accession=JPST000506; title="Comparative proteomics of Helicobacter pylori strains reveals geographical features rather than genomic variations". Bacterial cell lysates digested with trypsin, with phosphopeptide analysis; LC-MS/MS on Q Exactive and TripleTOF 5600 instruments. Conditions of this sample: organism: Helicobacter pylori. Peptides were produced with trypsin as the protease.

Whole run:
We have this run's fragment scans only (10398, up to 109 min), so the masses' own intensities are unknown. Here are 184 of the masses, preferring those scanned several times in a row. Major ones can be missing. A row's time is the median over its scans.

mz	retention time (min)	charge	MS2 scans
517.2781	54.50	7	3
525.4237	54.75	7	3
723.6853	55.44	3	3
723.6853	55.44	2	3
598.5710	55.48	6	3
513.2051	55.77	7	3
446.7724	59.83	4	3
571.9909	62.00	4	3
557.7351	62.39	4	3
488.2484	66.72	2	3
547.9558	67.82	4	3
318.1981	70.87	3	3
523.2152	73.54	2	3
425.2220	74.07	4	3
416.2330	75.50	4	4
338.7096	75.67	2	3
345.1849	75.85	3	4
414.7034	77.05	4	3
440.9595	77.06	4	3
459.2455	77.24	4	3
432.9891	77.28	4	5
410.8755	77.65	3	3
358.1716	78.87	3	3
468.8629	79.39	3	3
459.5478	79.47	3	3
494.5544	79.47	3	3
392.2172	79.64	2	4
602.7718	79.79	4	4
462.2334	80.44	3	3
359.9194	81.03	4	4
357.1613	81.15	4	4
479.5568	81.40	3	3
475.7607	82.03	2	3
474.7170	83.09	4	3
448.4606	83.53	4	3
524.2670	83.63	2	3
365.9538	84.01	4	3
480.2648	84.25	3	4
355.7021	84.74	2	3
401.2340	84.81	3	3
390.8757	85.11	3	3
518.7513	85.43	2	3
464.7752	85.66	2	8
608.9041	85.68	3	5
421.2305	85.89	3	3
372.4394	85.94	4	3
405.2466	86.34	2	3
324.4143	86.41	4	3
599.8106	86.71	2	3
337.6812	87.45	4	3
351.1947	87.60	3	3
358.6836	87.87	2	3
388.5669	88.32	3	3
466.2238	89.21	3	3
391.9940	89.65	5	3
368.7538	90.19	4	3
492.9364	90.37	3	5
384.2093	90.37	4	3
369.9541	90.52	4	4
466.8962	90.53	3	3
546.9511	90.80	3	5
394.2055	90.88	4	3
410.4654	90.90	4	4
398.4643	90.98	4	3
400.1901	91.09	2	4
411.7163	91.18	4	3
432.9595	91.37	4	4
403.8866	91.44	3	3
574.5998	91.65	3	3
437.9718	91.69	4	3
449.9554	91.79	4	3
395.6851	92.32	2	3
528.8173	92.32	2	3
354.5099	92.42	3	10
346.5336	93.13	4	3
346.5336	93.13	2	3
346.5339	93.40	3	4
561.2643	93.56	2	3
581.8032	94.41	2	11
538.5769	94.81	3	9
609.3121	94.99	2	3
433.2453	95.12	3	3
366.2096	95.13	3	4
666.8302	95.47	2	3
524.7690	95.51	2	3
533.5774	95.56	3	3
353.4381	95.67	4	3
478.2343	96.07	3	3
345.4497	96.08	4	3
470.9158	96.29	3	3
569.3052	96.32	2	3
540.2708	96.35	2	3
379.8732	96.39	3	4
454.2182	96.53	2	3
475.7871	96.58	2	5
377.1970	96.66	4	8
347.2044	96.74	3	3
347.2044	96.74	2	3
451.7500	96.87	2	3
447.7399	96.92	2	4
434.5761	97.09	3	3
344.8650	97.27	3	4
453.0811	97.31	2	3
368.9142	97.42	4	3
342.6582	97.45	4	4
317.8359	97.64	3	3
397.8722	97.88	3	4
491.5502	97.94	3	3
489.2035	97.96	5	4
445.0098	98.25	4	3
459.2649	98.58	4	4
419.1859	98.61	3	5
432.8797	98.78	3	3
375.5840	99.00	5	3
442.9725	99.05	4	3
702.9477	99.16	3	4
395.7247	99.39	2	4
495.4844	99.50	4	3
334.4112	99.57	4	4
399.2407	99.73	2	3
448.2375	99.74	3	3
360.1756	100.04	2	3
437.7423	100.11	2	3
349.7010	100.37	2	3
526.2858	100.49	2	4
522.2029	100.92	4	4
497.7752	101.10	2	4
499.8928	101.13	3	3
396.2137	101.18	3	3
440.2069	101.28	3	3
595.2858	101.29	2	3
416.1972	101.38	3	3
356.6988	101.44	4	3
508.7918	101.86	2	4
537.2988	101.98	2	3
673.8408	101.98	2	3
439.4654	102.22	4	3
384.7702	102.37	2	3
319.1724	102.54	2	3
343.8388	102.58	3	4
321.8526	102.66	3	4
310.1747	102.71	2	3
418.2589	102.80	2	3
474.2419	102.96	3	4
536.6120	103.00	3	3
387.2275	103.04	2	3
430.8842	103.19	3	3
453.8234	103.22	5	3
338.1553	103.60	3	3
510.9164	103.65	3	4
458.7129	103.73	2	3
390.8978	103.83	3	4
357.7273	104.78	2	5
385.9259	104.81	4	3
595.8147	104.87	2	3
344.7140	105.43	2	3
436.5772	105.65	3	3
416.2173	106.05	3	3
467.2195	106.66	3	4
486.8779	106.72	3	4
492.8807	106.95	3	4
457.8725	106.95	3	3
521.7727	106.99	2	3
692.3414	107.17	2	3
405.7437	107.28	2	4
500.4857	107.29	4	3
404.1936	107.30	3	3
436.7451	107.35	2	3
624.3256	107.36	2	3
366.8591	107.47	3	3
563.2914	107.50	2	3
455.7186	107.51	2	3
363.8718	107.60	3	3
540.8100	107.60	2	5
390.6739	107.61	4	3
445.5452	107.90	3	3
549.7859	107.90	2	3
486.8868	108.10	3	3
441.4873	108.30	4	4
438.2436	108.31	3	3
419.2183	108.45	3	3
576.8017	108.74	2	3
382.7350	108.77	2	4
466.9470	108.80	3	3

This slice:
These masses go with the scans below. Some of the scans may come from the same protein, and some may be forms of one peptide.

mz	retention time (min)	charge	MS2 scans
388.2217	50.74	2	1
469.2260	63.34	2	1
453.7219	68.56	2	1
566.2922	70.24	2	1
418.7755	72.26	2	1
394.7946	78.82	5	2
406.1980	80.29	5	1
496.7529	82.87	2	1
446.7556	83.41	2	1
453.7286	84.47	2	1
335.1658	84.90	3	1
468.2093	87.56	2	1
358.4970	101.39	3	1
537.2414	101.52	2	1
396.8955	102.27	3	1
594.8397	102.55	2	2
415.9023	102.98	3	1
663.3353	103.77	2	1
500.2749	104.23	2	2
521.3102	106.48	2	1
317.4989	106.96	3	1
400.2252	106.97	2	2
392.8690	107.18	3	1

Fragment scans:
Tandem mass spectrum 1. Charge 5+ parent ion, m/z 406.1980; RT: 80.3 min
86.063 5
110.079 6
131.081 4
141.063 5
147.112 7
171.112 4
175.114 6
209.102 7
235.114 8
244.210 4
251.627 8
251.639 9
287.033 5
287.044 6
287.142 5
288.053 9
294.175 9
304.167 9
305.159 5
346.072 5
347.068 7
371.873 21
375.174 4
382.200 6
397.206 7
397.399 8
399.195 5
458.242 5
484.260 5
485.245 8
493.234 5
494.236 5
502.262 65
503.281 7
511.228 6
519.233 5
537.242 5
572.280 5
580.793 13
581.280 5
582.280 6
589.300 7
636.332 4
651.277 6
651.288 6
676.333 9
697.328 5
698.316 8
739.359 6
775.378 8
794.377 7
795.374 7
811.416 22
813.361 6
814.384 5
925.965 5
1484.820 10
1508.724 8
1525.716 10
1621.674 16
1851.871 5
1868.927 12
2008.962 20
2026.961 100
Best hit: [+57.0215]-TAHQSSPTPHIHSSPTER (65%); TAH[+57.0215]QSSPTPHIHSSPTER (20%)
The fragments leave the site open.
Source protein: Cell division protein FtsA (ftsA, A0AAE7TR08)
Peak labels, assuming the first: 175.11 = y_1 | 304.17 = y_2 | 502.26 = y_4 | 251.64 = y_4++ | 589.30 = y_5 | 676.33 = y_6 | 813.36 = y_7 | 580.79 = y_10++ | 1868.93 = y_17 | 582.28 = b_5 | 1525.72 = b_14 | 287.14 = y_2-NH3 | 484.26 = y_4-H2O | 485.25 = y_4-NH3 | 572.28 = y_5-NH3 | 795.37 = y_7-H2O | 1851.87 = y_17-NH3 | 925.97 = y_17-H2O++ | 651.29 = b_6-H2O | 375.17 = b_7-NH3++ | 1508.72 = b_14-NH3 | 131.08 = a_1

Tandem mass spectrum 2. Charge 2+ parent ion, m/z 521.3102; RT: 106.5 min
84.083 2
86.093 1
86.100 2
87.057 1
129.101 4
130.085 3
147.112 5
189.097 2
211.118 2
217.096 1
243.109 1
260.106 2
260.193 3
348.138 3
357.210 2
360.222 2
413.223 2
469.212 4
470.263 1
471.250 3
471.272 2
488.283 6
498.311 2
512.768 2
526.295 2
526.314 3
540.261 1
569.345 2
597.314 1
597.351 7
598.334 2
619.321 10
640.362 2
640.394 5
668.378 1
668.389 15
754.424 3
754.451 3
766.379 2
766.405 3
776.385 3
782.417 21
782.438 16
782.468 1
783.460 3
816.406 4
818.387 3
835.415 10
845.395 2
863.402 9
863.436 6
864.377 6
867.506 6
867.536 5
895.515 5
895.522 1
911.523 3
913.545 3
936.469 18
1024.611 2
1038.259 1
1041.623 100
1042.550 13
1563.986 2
Best hit: ARANLAANLK (99%)
Source protein: LPP20 lipoprotein (lpp20, P0A0V0)
Peak labels: 147.11 = y_1 | 260.19 = y_2 | 413.22 = b_4 | 526.31 = b_5 | 597.35 = b_6 | 668.39 = b_7 | 782.42 = b_8 | 895.52 = b_9 | 129.10 = y_1-H2O | 130.09 = y_1-NH3 | 357.21 = y_3-NH3 | 211.12 = b_2-NH3 | 498.31 = a_5 | 569.35 = a_6 | 640.39 = a_7 | 754.42 = a_8 | 867.51 = a_9 | 1041.62 = precursor | 84.08 = Imm-K-NH3 | 87.06 = Imm-N

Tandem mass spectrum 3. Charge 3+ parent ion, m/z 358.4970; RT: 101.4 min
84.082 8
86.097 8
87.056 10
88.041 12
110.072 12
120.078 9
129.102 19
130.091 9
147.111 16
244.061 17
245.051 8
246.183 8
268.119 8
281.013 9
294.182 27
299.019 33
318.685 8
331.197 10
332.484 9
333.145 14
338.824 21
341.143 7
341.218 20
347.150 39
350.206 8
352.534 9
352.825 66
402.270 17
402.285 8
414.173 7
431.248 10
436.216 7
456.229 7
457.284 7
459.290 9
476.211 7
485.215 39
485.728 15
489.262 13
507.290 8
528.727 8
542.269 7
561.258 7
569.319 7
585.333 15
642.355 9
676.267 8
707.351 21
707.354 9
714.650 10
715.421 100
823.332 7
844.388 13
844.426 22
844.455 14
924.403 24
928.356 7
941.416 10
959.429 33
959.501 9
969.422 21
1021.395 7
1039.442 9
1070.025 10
Best hit: NDHFEHFK (99%)
Source protein: a variant or close relative of Epoxyqueuosine reductase QueH (queH, O24926)
Peak labels: 147.11 = y_1 | 294.18 = y_2 | 431.25 = y_3 | 707.35 = y_5 | 844.43 = y_6 | 959.43 = y_7 | 129.10 = y_1-H2O | 130.09 = y_1-NH3 | 542.27 = y_4-H2O | 941.42 = y_7-H2O | 87.06 = a_1 | 352.83 = precursor-NH3+++ | 414.17 = int HFE | 84.08 = Imm-K-NH3 | 88.04 = Imm-D | 110.07 = Imm-H | 120.08 = Imm-F

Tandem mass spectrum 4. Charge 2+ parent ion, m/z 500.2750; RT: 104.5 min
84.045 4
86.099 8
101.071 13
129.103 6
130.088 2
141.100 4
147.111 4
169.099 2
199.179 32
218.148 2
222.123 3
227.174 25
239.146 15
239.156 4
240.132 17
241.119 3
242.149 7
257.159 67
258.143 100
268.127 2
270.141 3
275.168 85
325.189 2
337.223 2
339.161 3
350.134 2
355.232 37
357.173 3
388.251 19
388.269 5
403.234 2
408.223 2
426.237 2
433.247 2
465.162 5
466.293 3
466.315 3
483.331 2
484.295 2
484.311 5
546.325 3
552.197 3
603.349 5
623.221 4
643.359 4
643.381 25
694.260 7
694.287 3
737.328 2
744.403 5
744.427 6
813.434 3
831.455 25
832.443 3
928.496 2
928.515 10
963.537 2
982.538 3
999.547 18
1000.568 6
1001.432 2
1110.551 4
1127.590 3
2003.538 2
Best hit: APSTPLNTAK (99%)
Source protein: a variant or close relative of Cell division protein FtsA (ftsA, A0AAE7TR08)
Peak labels: 147.11 = y_1 | 218.15 = y_2 | 433.25 = y_4 | 546.33 = y_5 | 643.38 = y_6 | 744.43 = y_7 | 831.46 = y_8 | 928.52 = y_9 | 169.10 = b_2 | 357.17 = b_4 | 129.10 = y_1-H2O | 130.09 = y_1-NH3 | 813.43 = y_8-H2O | 339.16 = b_4-H2O | 141.10 = a_2 | 999.55 = precursor | 86.10 = Imm-L/I

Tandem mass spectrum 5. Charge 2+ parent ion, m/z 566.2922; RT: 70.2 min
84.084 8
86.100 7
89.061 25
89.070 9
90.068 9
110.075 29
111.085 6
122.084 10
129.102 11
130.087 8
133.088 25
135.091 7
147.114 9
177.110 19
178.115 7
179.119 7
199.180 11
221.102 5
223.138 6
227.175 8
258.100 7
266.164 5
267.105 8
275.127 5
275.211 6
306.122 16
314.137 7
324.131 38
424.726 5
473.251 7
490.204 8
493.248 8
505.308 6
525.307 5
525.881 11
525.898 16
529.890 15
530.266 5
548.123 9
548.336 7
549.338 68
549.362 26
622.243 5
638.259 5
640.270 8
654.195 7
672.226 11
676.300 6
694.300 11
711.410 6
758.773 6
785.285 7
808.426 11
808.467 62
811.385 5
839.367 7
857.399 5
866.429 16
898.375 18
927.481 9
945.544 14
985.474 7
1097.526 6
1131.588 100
Best hit: GEHPSVSYKK (99%)
Source protein: Small ribosomal subunit protein bS1 (rpsA, P56008)
Peak labels: 147.11 = y_1 | 275.21 = y_2 | 525.31 = y_4 | 711.41 = y_6 | 808.47 = y_7 | 945.54 = y_8 | 473.25 = y_8++ | 324.13 = b_3 | 694.30 = b_7 | 857.40 = b_8 | 985.47 = b_9 | 493.25 = b_9++ | 129.10 = y_1-H2O | 130.09 = y_1-NH3 | 927.48 = y_8-H2O | 306.12 = b_3-H2O | 490.20 = b_5-H2O | 676.30 = b_7-H2O | 839.37 = b_8-H2O | 1131.59 = precursor | 84.08 = Imm-K-NH3 | 110.08 = Imm-H

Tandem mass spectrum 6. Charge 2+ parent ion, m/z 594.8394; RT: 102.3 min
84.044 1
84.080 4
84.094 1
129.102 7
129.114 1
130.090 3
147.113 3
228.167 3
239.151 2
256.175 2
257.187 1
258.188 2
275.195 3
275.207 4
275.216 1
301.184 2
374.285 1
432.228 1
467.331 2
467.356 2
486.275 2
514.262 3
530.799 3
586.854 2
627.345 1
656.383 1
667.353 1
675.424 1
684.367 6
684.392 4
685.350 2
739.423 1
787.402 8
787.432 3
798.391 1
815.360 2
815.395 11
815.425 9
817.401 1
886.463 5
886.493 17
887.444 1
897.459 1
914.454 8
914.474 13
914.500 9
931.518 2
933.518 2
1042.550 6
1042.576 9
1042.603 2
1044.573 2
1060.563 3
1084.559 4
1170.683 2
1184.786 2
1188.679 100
Best hit: VREELGMVKK (99%)
Source protein: LPP20 lipoprotein (lpp20, P0A0V0)
Peak labels: 147.11 = y_1 | 275.21 = y_2 | 675.42 = y_6 | 933.52 = y_8 | 256.18 = b_2 | 514.26 = b_4 | 627.35 = b_5 | 684.37 = b_6 | 815.40 = b_7 | 914.47 = b_8 | 1042.58 = b_9 | 129.10 = y_1-H2O | 130.09 = y_1-NH3 | 258.19 = y_2-NH3 | 787.43 = y_7-NH3 | 239.15 = b_2-NH3 | 667.35 = b_6-NH3 | 798.39 = b_7-NH3 | 897.46 = b_8-NH3 | 787.40 = a_7 | 886.49 = a_8 | 1188.68 = precursor | 84.04 = Imm-E-H2O | 84.08 = Imm-K-NH3 | 129.11 = Imm-R

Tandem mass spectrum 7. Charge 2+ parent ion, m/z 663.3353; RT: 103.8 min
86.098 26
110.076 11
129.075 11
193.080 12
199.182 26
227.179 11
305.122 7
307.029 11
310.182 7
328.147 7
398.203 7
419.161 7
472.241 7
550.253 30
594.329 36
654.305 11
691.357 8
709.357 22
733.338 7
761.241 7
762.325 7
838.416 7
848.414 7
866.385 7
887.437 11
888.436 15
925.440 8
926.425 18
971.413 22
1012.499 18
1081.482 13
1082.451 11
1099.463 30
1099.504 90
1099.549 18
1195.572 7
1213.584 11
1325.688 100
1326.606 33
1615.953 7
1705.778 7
Best hit: LLSSSEDRQYK (99%)
Source protein: 3,4-dihydroxy-2-butanone 4-phosphate synthase (ribB, A0A7K1P0M6)
Peak labels: 310.18 = y_2 | 594.33 = y_4 | 709.36 = y_5 | 838.42 = y_6 | 925.44 = y_7 | 1012.50 = y_8 | 1099.50 = y_9 | 550.25 = y_9++ | 227.18 = b_2 | 888.44 = b_8 | 691.36 = y_5-H2O | 1081.48 = y_9-H2O | 1082.45 = y_9-NH3 | 1195.57 = y_10-NH3 | 199.18 = a_2 | 1325.69 = precursor | 86.10 = Imm-L/I

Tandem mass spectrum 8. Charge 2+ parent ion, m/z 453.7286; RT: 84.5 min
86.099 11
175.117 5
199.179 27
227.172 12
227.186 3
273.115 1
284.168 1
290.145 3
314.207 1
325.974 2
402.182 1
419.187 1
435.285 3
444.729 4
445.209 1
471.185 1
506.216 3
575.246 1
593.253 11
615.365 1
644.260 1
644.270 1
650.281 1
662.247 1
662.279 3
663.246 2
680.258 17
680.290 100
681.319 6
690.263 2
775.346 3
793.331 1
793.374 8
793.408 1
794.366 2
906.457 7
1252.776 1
Relative to scan 7, this peptide measures about 419.21 Da lighter. The peaks in common include that scan's b_2. Moved by the same mass: scan 7's y_4 to 175.12 (y_1 here), y_5 to 290.15 (y_2 here), y_7 to 506.22 (y_4 here), y_9 to 680.29 (y_6 here).
Best hit: LLSSSEDR (99%)
Source protein: 3,4-dihydroxy-2-butanone 4-phosphate synthase (ribB, A0A7K1P0M6)
Peak labels: 175.12 = y_1 | 290.15 = y_2 | 419.19 = y_3 | 506.22 = y_4 | 593.25 = y_5 | 680.29 = y_6 | 793.37 = y_7 | 227.17 = b_2 | 314.21 = b_3 | 273.12 = y_2-NH3 | 575.25 = y_5-H2O | 662.28 = y_6-H2O | 663.25 = y_6-NH3 | 775.35 = y_7-H2O | 199.18 = a_2 | 444.73 = precursor-H2O++ | 445.21 = precursor-NH3++ | 906.46 = precursor | 86.10 = Imm-L/I | 794.37 = y_7 M+1

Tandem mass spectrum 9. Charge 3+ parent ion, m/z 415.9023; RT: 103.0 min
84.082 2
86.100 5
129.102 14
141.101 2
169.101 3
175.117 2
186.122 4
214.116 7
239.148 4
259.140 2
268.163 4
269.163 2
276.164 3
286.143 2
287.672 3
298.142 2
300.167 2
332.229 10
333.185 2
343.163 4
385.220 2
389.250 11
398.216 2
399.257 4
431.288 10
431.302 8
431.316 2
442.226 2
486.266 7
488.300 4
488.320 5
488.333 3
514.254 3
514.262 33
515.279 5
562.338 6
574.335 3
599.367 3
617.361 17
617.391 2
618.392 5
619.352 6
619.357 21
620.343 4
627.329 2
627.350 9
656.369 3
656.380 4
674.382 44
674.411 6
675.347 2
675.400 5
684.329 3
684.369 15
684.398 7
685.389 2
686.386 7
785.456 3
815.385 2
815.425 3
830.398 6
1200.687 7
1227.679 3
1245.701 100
Against scan 6, the neutral mass is about 57.02 Da heavier. Recurring here: scan 6's b_4, b_5 and b_6. Moved by the same mass: that scan's y_2 to 332.23.
Best hit: VREELGMVK[+57.0215]K (70%)
Source protein: LPP20 lipoprotein (lpp20, P0A0V0), if the peptide is right
Peak labels: 332.23 = y_2 | 431.30 = y_3 | 562.34 = y_4 | 619.36 = y_5 | 385.22 = b_3 | 514.26 = b_4 | 627.35 = b_5 | 684.37 = b_6 | 129.10 = y_1-H2O | 239.15 = b_2-NH3 | 486.27 = a_4 | 656.37 = a_6 | 1245.70 = precursor | 84.08 = Imm-K-NH3

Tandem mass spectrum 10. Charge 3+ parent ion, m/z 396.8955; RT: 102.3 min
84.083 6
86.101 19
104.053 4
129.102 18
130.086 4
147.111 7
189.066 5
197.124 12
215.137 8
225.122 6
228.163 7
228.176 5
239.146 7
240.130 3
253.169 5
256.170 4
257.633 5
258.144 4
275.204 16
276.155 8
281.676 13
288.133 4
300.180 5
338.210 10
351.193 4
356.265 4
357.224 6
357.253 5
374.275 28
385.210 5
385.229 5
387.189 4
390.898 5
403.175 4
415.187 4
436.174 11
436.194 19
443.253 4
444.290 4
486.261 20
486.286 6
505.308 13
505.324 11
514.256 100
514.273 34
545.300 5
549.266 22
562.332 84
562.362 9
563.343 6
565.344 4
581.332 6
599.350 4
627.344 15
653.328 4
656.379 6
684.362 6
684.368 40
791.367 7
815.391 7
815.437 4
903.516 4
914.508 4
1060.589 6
Same neutral mass as scan 6, at another charge and at about the same time. The peaks in common include that scan's b_2, b_4, b_5, b_6, b_7, y_1 and y_2.
Best hit: VREELGMVKK (99%)
Source protein: LPP20 lipoprotein (lpp20, P0A0V0)
Peak labels: 147.11 = y_1 | 275.20 = y_2 | 374.28 = y_3 | 505.32 = y_4 | 253.17 = y_4++ | 562.33 = y_5 | 281.68 = y_5++ | 338.21 = y_6++ | 545.30 = y_9++ | 256.17 = b_2 | 385.23 = b_3 | 514.26 = b_4 | 257.63 = b_4++ | 627.34 = b_5 | 684.37 = b_6 | 815.39 = b_7 | 914.51 = b_8 | 129.10 = y_1-H2O | 130.09 = y_1-NH3 | 356.27 = y_3-H2O | 357.25 = y_3-NH3 | 239.15 = b_2-NH3 | 228.18 = a_2 | 357.22 = a_3 | 486.26 = a_4 | 599.35 = a_5 | 656.38 = a_6 | 390.90 = precursor-H2O+++ | 189.07 = int GM | 288.13 = int GMV | 415.19 = int REE | 84.08 = Imm-K-NH3 | 104.05 = Imm-M | 563.34 = y_5 M+1

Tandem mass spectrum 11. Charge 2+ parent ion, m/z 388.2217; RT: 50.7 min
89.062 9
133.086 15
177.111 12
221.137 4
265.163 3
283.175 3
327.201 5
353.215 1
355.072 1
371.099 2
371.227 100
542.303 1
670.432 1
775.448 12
Best hit: RLTGNSK (60%)
Source protein: Small ribosomal subunit protein bS18 (rpsR, P66459), if the peptide is right
Peak labels: 371.23 = b_3 | 542.30 = b_5 | 775.45 = precursor

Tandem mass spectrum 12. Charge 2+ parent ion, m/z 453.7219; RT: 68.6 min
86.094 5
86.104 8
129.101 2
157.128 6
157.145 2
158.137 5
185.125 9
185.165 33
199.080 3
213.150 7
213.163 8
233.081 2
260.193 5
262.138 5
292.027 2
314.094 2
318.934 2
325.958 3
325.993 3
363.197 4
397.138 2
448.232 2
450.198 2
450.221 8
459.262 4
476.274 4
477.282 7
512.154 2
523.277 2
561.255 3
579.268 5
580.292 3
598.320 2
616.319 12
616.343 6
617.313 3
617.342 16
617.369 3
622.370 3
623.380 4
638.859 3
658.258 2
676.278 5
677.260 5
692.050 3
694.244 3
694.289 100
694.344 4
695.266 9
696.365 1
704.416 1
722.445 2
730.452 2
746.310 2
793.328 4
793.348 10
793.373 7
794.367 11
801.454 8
Best hit: LVDESTDK (99%)
Source protein: Nitrogen fixation protein NifU (F7218_00595, A0A7K1NYC8)
Peak labels: 262.14 = y_2 | 363.20 = y_3 | 450.22 = y_4 | 579.27 = y_5 | 694.29 = y_6 | 793.35 = y_7 | 213.16 = b_2 | 129.10 = y_1-H2O | 561.26 = y_5-H2O | 676.28 = y_6-H2O | 677.26 = y_6-NH3 | 185.17 = a_2 | 86.09 = Imm-L/I

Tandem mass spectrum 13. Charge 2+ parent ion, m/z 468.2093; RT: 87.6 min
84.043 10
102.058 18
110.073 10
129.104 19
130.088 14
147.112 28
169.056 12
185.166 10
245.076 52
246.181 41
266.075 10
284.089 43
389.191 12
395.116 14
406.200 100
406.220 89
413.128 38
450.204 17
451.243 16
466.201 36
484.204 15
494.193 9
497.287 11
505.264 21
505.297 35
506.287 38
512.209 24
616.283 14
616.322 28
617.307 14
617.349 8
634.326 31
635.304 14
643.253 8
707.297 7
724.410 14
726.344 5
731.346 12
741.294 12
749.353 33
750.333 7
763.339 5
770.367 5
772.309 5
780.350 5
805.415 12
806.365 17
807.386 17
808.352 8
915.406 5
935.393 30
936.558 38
Best hit: EGDEVC[+57.0215]VK (99%)
Source protein: a variant or close relative of Small ribosomal subunit protein bS1 (rpsA, P56008)
Peak labels: 147.11 = y_1 | 246.18 = y_2 | 406.22 = y_3 | 505.26 = y_4 | 634.33 = y_5 | 749.35 = y_6 | 806.37 = y_7 | 129.10 = y_1-H2O | 130.09 = y_1-NH3 | 389.19 = y_3-NH3 | 616.32 = y_5-H2O | 617.31 = y_5-NH3 | 731.35 = y_6-H2O | 169.06 = b_2-H2O | 284.09 = b_3-H2O | 413.13 = b_4-H2O | 512.21 = b_5-H2O | 102.06 = a_1 | 245.08 = int DE | 84.04 = Imm-E-H2O

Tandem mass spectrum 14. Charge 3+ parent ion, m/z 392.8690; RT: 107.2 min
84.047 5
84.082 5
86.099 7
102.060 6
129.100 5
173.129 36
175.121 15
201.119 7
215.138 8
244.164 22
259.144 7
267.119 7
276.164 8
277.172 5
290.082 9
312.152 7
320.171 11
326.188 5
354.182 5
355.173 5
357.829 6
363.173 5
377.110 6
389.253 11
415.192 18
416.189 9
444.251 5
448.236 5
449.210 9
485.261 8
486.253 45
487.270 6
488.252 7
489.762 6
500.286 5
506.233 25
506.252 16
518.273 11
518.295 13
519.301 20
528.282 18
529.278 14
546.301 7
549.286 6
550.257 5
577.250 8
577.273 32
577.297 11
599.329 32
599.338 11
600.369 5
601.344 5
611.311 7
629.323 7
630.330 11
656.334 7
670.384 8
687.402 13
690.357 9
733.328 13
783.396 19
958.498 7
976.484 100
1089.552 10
Best hit: SLC[+57.0215]ESVKEPK (98%)
Source protein: Type I restriction enzyme endonuclease subunit (AM496_02180, A0ABD4B6H5)
Peak labels: 244.16 = y_2 | 600.37 = y_5 | 687.40 = y_6 | 976.48 = y_8 | 1089.55 = y_9 | 201.12 = b_2 | 129.10 = y_1-H2O | 670.38 = y_6-NH3 | 173.13 = a_2 | 377.11 = int C[+57.0215]ES | 444.25 = int ESVK | 84.05 = Imm-E-H2O | 84.08 = Imm-K-NH3 | 86.10 = Imm-L/I

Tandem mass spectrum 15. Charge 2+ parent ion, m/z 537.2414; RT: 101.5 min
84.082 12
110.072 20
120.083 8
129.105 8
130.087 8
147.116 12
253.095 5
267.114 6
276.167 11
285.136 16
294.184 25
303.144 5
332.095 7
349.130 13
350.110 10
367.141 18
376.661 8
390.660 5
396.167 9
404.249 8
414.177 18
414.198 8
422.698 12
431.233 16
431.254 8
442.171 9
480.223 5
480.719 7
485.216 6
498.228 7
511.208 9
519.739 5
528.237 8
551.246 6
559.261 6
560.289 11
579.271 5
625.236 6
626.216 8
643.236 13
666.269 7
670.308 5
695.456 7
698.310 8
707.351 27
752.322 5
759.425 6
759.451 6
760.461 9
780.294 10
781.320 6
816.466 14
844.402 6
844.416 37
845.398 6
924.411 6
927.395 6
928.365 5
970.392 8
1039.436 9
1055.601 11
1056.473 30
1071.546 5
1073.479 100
The same neutral mass as scan 3, in a different charge state and at about the same time. Shared peaks include scan 3's y_1, y_2, y_5 and y_6.
Best hit: NDHFEHFK (99%)
Source protein: a variant or close relative of Epoxyqueuosine reductase QueH (queH, O24926)
Peak labels: 147.12 = y_1 | 294.18 = y_2 | 431.23 = y_3 | 560.29 = y_4 | 707.35 = y_5 | 844.42 = y_6 | 422.70 = y_6++ | 480.22 = y_7++ | 367.14 = b_3 | 643.24 = b_5 | 780.29 = b_6 | 390.66 = b_6++ | 927.40 = b_7 | 129.11 = y_1-H2O | 130.09 = y_1-NH3 | 414.20 = y_3-NH3 | 349.13 = b_3-H2O | 350.11 = b_3-NH3 | 625.24 = b_5-H2O | 626.22 = b_5-NH3 | 752.32 = a_6 | 528.24 = precursor-H2O++ | 1073.48 = precursor | 396.17 = int HFE-H2O | 414.18 = int HFE | 551.25 = int HFEH | 84.08 = Imm-K-NH3 | 110.07 = Imm-H | 120.08 = Imm-F

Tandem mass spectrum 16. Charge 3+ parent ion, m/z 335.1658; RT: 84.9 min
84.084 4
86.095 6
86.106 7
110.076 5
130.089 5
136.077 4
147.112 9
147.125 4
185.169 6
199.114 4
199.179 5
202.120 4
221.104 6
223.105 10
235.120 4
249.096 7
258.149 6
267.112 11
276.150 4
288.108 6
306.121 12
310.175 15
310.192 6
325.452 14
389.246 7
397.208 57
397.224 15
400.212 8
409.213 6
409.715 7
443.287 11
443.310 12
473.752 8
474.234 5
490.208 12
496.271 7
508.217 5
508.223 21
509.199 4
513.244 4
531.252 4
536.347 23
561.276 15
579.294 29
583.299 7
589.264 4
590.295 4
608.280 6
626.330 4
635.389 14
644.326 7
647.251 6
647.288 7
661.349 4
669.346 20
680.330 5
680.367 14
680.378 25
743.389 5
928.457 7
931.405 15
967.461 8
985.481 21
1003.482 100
Compared with scan 5, this peptide measures about 128.09 Da lighter. Recurring here: scan 5's y_1. Shifted by that mass, divided by the ion's charge: scan 5's y_4 to 397.21 (y_3 here), y_7 to 680.37 (y_6 here), y_8++ to 409.21 (y_7++ here).
Best hit: GEHPSVSYK (99%)
Source protein: Small ribosomal subunit protein bS1 (rpsA, P56008)
Peak labels: 147.11 = y_1 | 310.18 = y_2 | 397.21 = y_3 | 199.11 = y_3++ | 496.27 = y_4 | 583.30 = y_5 | 680.37 = y_6 | 409.21 = y_7++ | 473.75 = y_8++ | 508.22 = b_5 | 130.09 = y_1-NH3 | 400.21 = y_7-H2O++ | 928.46 = y_8-H2O | 306.12 = b_3-H2O | 490.21 = b_5-H2O | 589.26 = b_6-H2O | 1003.48 = precursor | 84.08 = Imm-K-NH3 | 136.08 = Imm-Y | 409.72 = y_7++ M+1

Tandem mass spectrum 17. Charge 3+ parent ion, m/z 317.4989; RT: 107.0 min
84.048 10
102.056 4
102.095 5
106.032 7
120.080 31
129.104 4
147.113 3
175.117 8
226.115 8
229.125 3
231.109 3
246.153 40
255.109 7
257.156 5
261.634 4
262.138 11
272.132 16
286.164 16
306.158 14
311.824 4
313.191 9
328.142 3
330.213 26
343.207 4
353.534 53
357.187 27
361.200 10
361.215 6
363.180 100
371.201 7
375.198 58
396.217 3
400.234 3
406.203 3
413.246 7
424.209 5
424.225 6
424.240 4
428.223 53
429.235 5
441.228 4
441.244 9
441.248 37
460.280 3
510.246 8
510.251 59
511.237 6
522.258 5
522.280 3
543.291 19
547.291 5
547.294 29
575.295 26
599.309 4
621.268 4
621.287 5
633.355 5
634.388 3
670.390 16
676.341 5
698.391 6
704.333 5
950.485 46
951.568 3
Best hit: DRVGFEAR isolated at M+1 (90%); KSPQFGMR (10%)
The evidence is split between these peptides.
Source protein: Bifunctional DNA-directed RNA polymerase subunit beta-beta' (rpoBC, O25806)
Peak labels, assuming the first: 175.12 = y_1 | 246.15 = y_2 | 375.20 = y_3 | 522.26 = y_4 | 261.63 = y_4++ | 272.13 = b_2 | 371.20 = b_3 | 428.22 = b_4 | 575.30 = b_5 | 704.33 = b_6 | 229.13 = y_2-NH3 | 357.19 = y_3-H2O | 255.11 = b_2-NH3 | 343.21 = a_3 | 547.29 = a_5 | 676.34 = a_6 | 313.19 = int RVG | 102.06 = Imm-E | 120.08 = Imm-F | 262.14 = y_4++ M+1

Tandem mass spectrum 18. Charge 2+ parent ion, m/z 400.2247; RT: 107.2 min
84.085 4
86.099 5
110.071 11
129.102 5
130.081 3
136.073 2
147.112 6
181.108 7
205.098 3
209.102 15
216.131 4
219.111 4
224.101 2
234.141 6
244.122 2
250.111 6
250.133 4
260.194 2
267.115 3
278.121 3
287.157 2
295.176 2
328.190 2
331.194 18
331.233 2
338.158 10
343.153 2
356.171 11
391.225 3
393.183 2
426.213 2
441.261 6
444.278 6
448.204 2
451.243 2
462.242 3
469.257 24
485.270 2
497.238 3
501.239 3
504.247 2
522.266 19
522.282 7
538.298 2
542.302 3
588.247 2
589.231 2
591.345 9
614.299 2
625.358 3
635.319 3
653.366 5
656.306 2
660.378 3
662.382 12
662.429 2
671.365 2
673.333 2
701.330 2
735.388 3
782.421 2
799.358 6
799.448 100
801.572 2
Best hit: HAFLPSK (99%)
Source protein: S-adenosylmethionine:tRNA ribosyltransferase-isomerase (queA, A0AAE7PIL4)
Peak labels: 147.11 = y_1 | 234.14 = y_2 | 331.19 = y_3 | 444.28 = y_4 | 591.35 = y_5 | 662.38 = y_6 | 209.10 = b_2 | 356.17 = b_3 | 469.26 = b_4 | 129.10 = y_1-H2O | 130.08 = y_1-NH3 | 216.13 = y_2-H2O | 338.16 = b_3-H2O | 451.24 = b_4-H2O | 635.32 = b_6-H2O | 181.11 = a_2 | 441.26 = a_4 | 391.23 = precursor-H2O++ | 799.45 = precursor | 86.10 = Imm-L/I | 110.07 = Imm-H

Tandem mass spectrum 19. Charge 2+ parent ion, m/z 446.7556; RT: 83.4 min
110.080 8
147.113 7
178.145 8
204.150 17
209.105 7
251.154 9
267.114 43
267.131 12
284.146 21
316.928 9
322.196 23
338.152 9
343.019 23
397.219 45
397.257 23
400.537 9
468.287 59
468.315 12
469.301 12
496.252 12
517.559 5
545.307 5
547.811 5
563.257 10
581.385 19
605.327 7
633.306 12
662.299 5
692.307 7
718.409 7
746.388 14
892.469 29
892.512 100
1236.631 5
Best hit: unidentified

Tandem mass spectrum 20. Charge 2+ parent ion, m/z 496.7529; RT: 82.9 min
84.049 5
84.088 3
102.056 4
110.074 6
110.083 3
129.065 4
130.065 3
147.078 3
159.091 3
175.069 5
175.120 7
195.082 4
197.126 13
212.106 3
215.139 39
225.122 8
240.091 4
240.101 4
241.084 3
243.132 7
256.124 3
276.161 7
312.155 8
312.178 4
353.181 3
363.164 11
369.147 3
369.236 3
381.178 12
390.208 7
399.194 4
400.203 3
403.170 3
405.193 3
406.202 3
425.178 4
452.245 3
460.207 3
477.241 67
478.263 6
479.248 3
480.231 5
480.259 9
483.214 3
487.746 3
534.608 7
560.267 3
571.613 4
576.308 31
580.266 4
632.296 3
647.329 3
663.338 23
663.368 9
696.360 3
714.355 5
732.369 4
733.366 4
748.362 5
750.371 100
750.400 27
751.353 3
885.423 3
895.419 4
Best hit: EISSVSNTR (99%)
Source protein: Serine--tRNA ligase (serS, A0ABD7CET9)
Peak labels: 175.12 = y_1 | 390.21 = y_3 | 477.24 = y_4 | 576.31 = y_5 | 663.34 = y_6 | 750.37 = y_7 | 243.13 = b_2 | 732.37 = y_7-H2O | 225.12 = b_2-H2O | 312.16 = b_3-H2O | 102.06 = a_1 | 215.14 = a_2 | 487.75 = precursor-H2O++ | 147.08 = int SS-CO | 175.07 = int SS

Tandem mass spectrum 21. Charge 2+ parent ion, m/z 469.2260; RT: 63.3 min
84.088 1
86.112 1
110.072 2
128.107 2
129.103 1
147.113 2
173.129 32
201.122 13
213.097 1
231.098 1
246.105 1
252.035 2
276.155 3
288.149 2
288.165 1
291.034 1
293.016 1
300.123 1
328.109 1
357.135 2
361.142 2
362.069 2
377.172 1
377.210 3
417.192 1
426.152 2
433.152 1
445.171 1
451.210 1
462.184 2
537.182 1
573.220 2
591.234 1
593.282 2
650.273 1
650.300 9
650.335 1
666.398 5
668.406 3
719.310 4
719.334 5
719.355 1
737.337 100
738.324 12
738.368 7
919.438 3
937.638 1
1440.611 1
Best hit: SISGTDTEK (99%)
Source protein: LPP20 lipoprotein (lpp20, P0A0V0)
Peak labels: 147.11 = y_1 | 276.16 = y_2 | 377.21 = y_3 | 593.28 = y_5 | 650.30 = y_6 | 737.34 = y_7 | 201.12 = b_2 | 288.15 = b_3 | 129.10 = y_1-H2O | 719.31 = y_7-H2O | 417.19 = y_8-NH3++ | 173.13 = a_2 | 231.10 = int TE | 246.11 = int SGT

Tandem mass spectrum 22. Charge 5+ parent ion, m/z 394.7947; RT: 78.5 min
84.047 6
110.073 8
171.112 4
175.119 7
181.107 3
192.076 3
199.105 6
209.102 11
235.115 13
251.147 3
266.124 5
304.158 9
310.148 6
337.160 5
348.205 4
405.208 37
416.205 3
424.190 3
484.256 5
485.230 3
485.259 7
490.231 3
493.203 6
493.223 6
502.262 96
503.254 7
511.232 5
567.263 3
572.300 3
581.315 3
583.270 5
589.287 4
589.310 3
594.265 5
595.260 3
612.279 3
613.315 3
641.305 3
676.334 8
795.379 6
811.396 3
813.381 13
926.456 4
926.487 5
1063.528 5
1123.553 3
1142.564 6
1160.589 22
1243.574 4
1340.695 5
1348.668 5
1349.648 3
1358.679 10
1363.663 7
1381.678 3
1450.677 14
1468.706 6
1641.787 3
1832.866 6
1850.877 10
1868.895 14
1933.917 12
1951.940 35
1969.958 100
Best hit: TAHQSSPTPHIHSSPTER (99%)
Source protein: Cell division protein FtsA (ftsA, A0AAE7TR08)
Peak labels: 175.12 = y_1 | 304.16 = y_2 | 405.21 = y_3 | 502.26 = y_4 | 589.29 = y_5 | 676.33 = y_6 | 813.38 = y_7 | 926.46 = y_8 | 1063.53 = y_9 | 1160.59 = y_10 | 1358.68 = y_12 | 1868.90 = y_17 | 310.15 = b_3 | 612.28 = b_6 | 1381.68 = b_13 | 1468.71 = b_14 | 490.23 = b_14+++ | 484.26 = y_4-H2O | 485.23 = y_4-NH3 | 795.38 = y_7-H2O | 1142.56 = y_10-H2O | 572.30 = y_10-NH3++ | 1243.57 = y_11-H2O | 1340.70 = y_12-H2O | 1850.88 = y_17-H2O | 594.27 = b_6-H2O | 595.26 = b_6-NH3 | 1363.66 = b_13-H2O | 1450.68 = b_14-H2O | 1969.96 = precursor | 171.11 = int PT-CO | 181.11 = int AH-CO | 199.11 = int PT | 209.10 = int AH | 235.12 = int PH | 251.15 = int HI | 266.12 = int HQ | 337.16 = int AHQ | 348.21 = int PHI | 424.19 = int AHQS | 485.26 = int PHIH | 110.07 = Imm-H

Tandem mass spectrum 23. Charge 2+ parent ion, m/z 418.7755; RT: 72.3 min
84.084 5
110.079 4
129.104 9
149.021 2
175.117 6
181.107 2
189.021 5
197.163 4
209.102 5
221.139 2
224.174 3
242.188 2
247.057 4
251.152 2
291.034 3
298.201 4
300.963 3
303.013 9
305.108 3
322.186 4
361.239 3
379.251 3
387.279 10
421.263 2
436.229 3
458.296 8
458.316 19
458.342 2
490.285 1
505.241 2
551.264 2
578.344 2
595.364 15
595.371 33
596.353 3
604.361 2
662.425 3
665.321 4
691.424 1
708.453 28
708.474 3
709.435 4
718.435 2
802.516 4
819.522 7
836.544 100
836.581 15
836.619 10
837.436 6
Best hit: KLHAIVR (99%)
Source protein: Aspartyl/glutamyl-tRNA(Asn/Gln) amidotransferase subunit B (gatB, O25372)
Peak labels: 175.12 = y_1 | 387.28 = y_3 | 458.32 = y_4 | 595.36 = y_5 | 708.45 = y_6 | 242.19 = b_2 | 379.25 = b_3 | 662.43 = b_6 | 221.14 = y_4-NH3++ | 578.34 = y_5-NH3 | 691.42 = y_6-NH3 | 224.17 = b_2-H2O | 361.24 = b_3-H2O | 836.54 = precursor | 322.19 = int LHA | 421.26 = int HAIV | 84.08 = Imm-K-NH3

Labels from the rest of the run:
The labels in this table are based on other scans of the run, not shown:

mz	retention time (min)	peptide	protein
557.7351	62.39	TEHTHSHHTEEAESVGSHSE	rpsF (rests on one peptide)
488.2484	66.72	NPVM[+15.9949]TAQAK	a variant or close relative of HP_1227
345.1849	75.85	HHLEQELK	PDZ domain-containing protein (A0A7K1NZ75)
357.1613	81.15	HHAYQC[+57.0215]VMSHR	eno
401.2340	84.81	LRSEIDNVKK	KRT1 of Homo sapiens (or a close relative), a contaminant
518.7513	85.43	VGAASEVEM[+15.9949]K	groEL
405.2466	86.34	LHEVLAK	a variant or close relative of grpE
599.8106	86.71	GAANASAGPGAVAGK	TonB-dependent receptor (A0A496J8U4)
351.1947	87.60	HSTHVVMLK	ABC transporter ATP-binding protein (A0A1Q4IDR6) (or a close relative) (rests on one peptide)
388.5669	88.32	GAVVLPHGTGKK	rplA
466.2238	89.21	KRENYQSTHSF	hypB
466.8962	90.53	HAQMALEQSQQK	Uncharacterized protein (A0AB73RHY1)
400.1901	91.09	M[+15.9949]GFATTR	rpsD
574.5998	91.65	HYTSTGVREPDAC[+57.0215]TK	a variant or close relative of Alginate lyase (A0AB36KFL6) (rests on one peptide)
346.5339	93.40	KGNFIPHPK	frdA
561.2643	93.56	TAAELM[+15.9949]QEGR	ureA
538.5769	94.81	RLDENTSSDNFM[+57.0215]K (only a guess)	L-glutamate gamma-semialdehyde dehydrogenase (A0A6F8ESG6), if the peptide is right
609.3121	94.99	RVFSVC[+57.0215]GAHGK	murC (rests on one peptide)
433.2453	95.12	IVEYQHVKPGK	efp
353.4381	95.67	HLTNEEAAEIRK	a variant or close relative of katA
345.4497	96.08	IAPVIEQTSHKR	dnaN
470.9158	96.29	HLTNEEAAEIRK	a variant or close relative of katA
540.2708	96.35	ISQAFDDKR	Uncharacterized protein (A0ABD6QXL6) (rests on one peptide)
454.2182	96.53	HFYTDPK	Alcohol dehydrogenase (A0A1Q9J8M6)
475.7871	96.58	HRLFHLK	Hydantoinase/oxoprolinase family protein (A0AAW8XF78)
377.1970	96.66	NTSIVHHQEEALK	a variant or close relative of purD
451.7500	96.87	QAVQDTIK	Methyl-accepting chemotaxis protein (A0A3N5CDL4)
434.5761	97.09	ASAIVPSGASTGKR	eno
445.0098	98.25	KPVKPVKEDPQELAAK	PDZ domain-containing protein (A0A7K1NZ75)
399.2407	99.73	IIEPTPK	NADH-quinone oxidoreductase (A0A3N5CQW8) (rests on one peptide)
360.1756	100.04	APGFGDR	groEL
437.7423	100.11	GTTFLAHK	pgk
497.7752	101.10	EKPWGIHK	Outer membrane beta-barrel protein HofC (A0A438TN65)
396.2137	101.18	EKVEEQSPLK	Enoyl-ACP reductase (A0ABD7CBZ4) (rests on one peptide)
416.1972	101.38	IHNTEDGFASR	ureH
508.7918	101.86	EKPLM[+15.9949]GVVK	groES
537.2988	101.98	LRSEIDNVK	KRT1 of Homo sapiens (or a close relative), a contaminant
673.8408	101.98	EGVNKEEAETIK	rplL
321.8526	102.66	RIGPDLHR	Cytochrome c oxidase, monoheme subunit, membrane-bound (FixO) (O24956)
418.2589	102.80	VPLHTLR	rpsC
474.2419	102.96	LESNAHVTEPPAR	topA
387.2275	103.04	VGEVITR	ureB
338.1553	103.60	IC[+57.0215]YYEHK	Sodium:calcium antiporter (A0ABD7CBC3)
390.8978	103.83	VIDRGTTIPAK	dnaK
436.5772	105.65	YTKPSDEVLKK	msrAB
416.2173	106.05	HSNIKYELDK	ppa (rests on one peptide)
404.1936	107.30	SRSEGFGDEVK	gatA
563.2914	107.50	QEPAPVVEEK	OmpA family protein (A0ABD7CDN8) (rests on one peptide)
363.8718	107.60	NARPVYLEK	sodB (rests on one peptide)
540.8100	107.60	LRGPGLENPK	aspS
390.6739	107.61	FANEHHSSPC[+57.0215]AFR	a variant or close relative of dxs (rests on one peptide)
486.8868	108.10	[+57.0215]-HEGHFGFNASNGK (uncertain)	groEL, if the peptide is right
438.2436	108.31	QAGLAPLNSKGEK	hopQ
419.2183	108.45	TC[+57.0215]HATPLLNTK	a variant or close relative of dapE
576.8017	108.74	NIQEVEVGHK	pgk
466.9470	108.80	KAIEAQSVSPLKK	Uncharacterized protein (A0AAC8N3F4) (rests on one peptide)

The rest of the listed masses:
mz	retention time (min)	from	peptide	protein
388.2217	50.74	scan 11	RLTGNSK (uncertain)	rpsR, if the peptide is right
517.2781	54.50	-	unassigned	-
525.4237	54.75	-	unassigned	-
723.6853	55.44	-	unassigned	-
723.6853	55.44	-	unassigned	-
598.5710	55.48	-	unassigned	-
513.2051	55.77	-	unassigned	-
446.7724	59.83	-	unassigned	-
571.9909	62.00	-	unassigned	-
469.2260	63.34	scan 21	SISGTDTEK	lpp20
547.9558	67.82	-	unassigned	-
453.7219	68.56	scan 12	LVDESTDK	Nitrogen fixation protein NifU (A0A7K1NYC8)
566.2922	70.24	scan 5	GEHPSVSYKK	rpsA
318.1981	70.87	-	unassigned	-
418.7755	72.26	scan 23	KLHAIVR	gatB
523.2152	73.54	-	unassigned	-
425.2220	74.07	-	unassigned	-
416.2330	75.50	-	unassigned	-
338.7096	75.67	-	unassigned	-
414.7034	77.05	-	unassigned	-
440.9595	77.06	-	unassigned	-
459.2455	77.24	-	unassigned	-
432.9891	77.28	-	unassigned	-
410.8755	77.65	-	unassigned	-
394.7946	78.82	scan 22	TAHQSSPTPHIHSSPTER	ftsA
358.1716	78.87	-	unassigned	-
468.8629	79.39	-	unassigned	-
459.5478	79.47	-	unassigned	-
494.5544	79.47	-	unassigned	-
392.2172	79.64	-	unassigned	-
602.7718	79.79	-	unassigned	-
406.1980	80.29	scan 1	[+57.0215]-TAHQSSPTPHIHSSPTER (site uncertain)	ftsA
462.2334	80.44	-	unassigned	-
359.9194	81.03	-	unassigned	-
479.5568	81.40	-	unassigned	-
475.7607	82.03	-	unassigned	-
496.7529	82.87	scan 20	EISSVSNTR	serS
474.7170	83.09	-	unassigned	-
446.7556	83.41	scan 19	unassigned	-
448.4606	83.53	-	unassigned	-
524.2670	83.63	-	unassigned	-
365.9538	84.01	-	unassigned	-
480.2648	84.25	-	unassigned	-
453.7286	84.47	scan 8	LLSSSEDR	ribB
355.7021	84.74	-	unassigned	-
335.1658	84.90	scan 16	GEHPSVSYK	rpsA
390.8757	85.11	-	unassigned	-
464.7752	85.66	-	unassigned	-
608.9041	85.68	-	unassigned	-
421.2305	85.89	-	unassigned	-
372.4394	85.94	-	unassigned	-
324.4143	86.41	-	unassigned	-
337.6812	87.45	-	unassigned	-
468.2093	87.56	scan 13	EGDEVC[+57.0215]VK	a variant or close relative of rpsA
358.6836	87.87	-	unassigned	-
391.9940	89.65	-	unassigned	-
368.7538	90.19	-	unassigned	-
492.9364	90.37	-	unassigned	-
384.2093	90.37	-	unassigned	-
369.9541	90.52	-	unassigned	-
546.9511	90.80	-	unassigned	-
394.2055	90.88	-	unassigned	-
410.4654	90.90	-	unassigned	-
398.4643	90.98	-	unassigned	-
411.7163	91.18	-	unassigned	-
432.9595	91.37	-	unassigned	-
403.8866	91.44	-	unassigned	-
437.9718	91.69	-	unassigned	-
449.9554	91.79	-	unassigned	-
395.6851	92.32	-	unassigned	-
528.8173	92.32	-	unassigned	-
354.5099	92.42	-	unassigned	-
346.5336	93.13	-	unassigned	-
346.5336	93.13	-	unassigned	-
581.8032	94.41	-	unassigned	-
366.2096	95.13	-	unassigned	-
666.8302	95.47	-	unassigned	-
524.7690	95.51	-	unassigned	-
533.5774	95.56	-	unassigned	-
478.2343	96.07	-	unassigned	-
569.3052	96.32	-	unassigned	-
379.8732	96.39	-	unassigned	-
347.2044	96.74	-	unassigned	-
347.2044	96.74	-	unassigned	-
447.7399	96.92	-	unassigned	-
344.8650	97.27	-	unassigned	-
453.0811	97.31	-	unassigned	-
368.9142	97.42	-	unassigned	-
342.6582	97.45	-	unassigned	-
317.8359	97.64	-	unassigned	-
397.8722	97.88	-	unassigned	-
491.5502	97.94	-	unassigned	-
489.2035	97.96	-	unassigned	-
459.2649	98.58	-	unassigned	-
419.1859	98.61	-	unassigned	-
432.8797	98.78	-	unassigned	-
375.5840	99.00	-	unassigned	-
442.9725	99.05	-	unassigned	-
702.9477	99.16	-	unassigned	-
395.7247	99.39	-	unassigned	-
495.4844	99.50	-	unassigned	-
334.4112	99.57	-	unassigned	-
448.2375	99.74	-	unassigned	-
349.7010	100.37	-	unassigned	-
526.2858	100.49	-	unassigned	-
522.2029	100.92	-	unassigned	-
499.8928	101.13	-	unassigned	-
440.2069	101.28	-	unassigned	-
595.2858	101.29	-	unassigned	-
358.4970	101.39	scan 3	NDHFEHFK	a variant or close relative of queH
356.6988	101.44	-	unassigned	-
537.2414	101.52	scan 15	NDHFEHFK	a variant or close relative of queH
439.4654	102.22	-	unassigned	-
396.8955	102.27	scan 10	VREELGMVKK	lpp20
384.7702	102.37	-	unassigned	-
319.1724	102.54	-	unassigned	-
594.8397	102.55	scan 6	VREELGMVKK	lpp20
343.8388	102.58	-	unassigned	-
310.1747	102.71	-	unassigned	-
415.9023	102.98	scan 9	VREELGMVK[+57.0215]K (uncertain)	lpp20, if the peptide is right
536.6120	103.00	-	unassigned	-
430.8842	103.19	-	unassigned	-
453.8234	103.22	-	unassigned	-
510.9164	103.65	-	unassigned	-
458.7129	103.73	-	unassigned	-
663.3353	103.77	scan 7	LLSSSEDRQYK	ribB
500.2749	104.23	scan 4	APSTPLNTAK	a variant or close relative of ftsA
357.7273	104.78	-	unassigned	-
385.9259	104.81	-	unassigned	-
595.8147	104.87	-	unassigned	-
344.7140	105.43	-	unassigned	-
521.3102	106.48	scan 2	ARANLAANLK	lpp20
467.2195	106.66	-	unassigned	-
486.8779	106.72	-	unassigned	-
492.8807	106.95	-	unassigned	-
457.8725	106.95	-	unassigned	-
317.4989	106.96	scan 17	DRVGFEAR isolated at M+1	rpoBC
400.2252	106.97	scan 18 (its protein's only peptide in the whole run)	HAFLPSK	queA (rests on one peptide)
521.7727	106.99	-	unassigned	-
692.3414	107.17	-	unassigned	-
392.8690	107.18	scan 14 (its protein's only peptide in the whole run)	SLC[+57.0215]ESVKEPK	Type I restriction enzyme endonuclease subunit (A0ABD4B6H5) (rests on one peptide)
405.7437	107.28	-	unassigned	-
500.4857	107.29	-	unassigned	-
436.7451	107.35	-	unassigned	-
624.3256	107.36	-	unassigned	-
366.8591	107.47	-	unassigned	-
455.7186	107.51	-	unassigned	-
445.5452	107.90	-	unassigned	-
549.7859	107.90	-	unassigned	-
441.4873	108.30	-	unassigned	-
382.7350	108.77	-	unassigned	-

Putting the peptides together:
- Scans 1, 4 and 22: 2 peptides of Cell division protein FtsA (ftsA, A0AAE7TR08) or of its close relatives.
- Scans 2, 6, 10 and 21: 3 peptides of LPP20 lipoprotein (lpp20, P0A0V0). These scans cover residues 89-98, 120-128 and 166-175 of its 175 residues. Scan 9 may belong here too.
- Scans 5, 13 and 16: 3 peptides of Small ribosomal subunit protein bS1 (rpsA, P56008) or of its close relatives.
- Scans 7 and 8: 2 peptides of 3,4-dihydroxy-2-butanone 4-phosphate synthase (ribB, A0A7K1P0M6). These scans cover residues 319-329 of its 344 residues.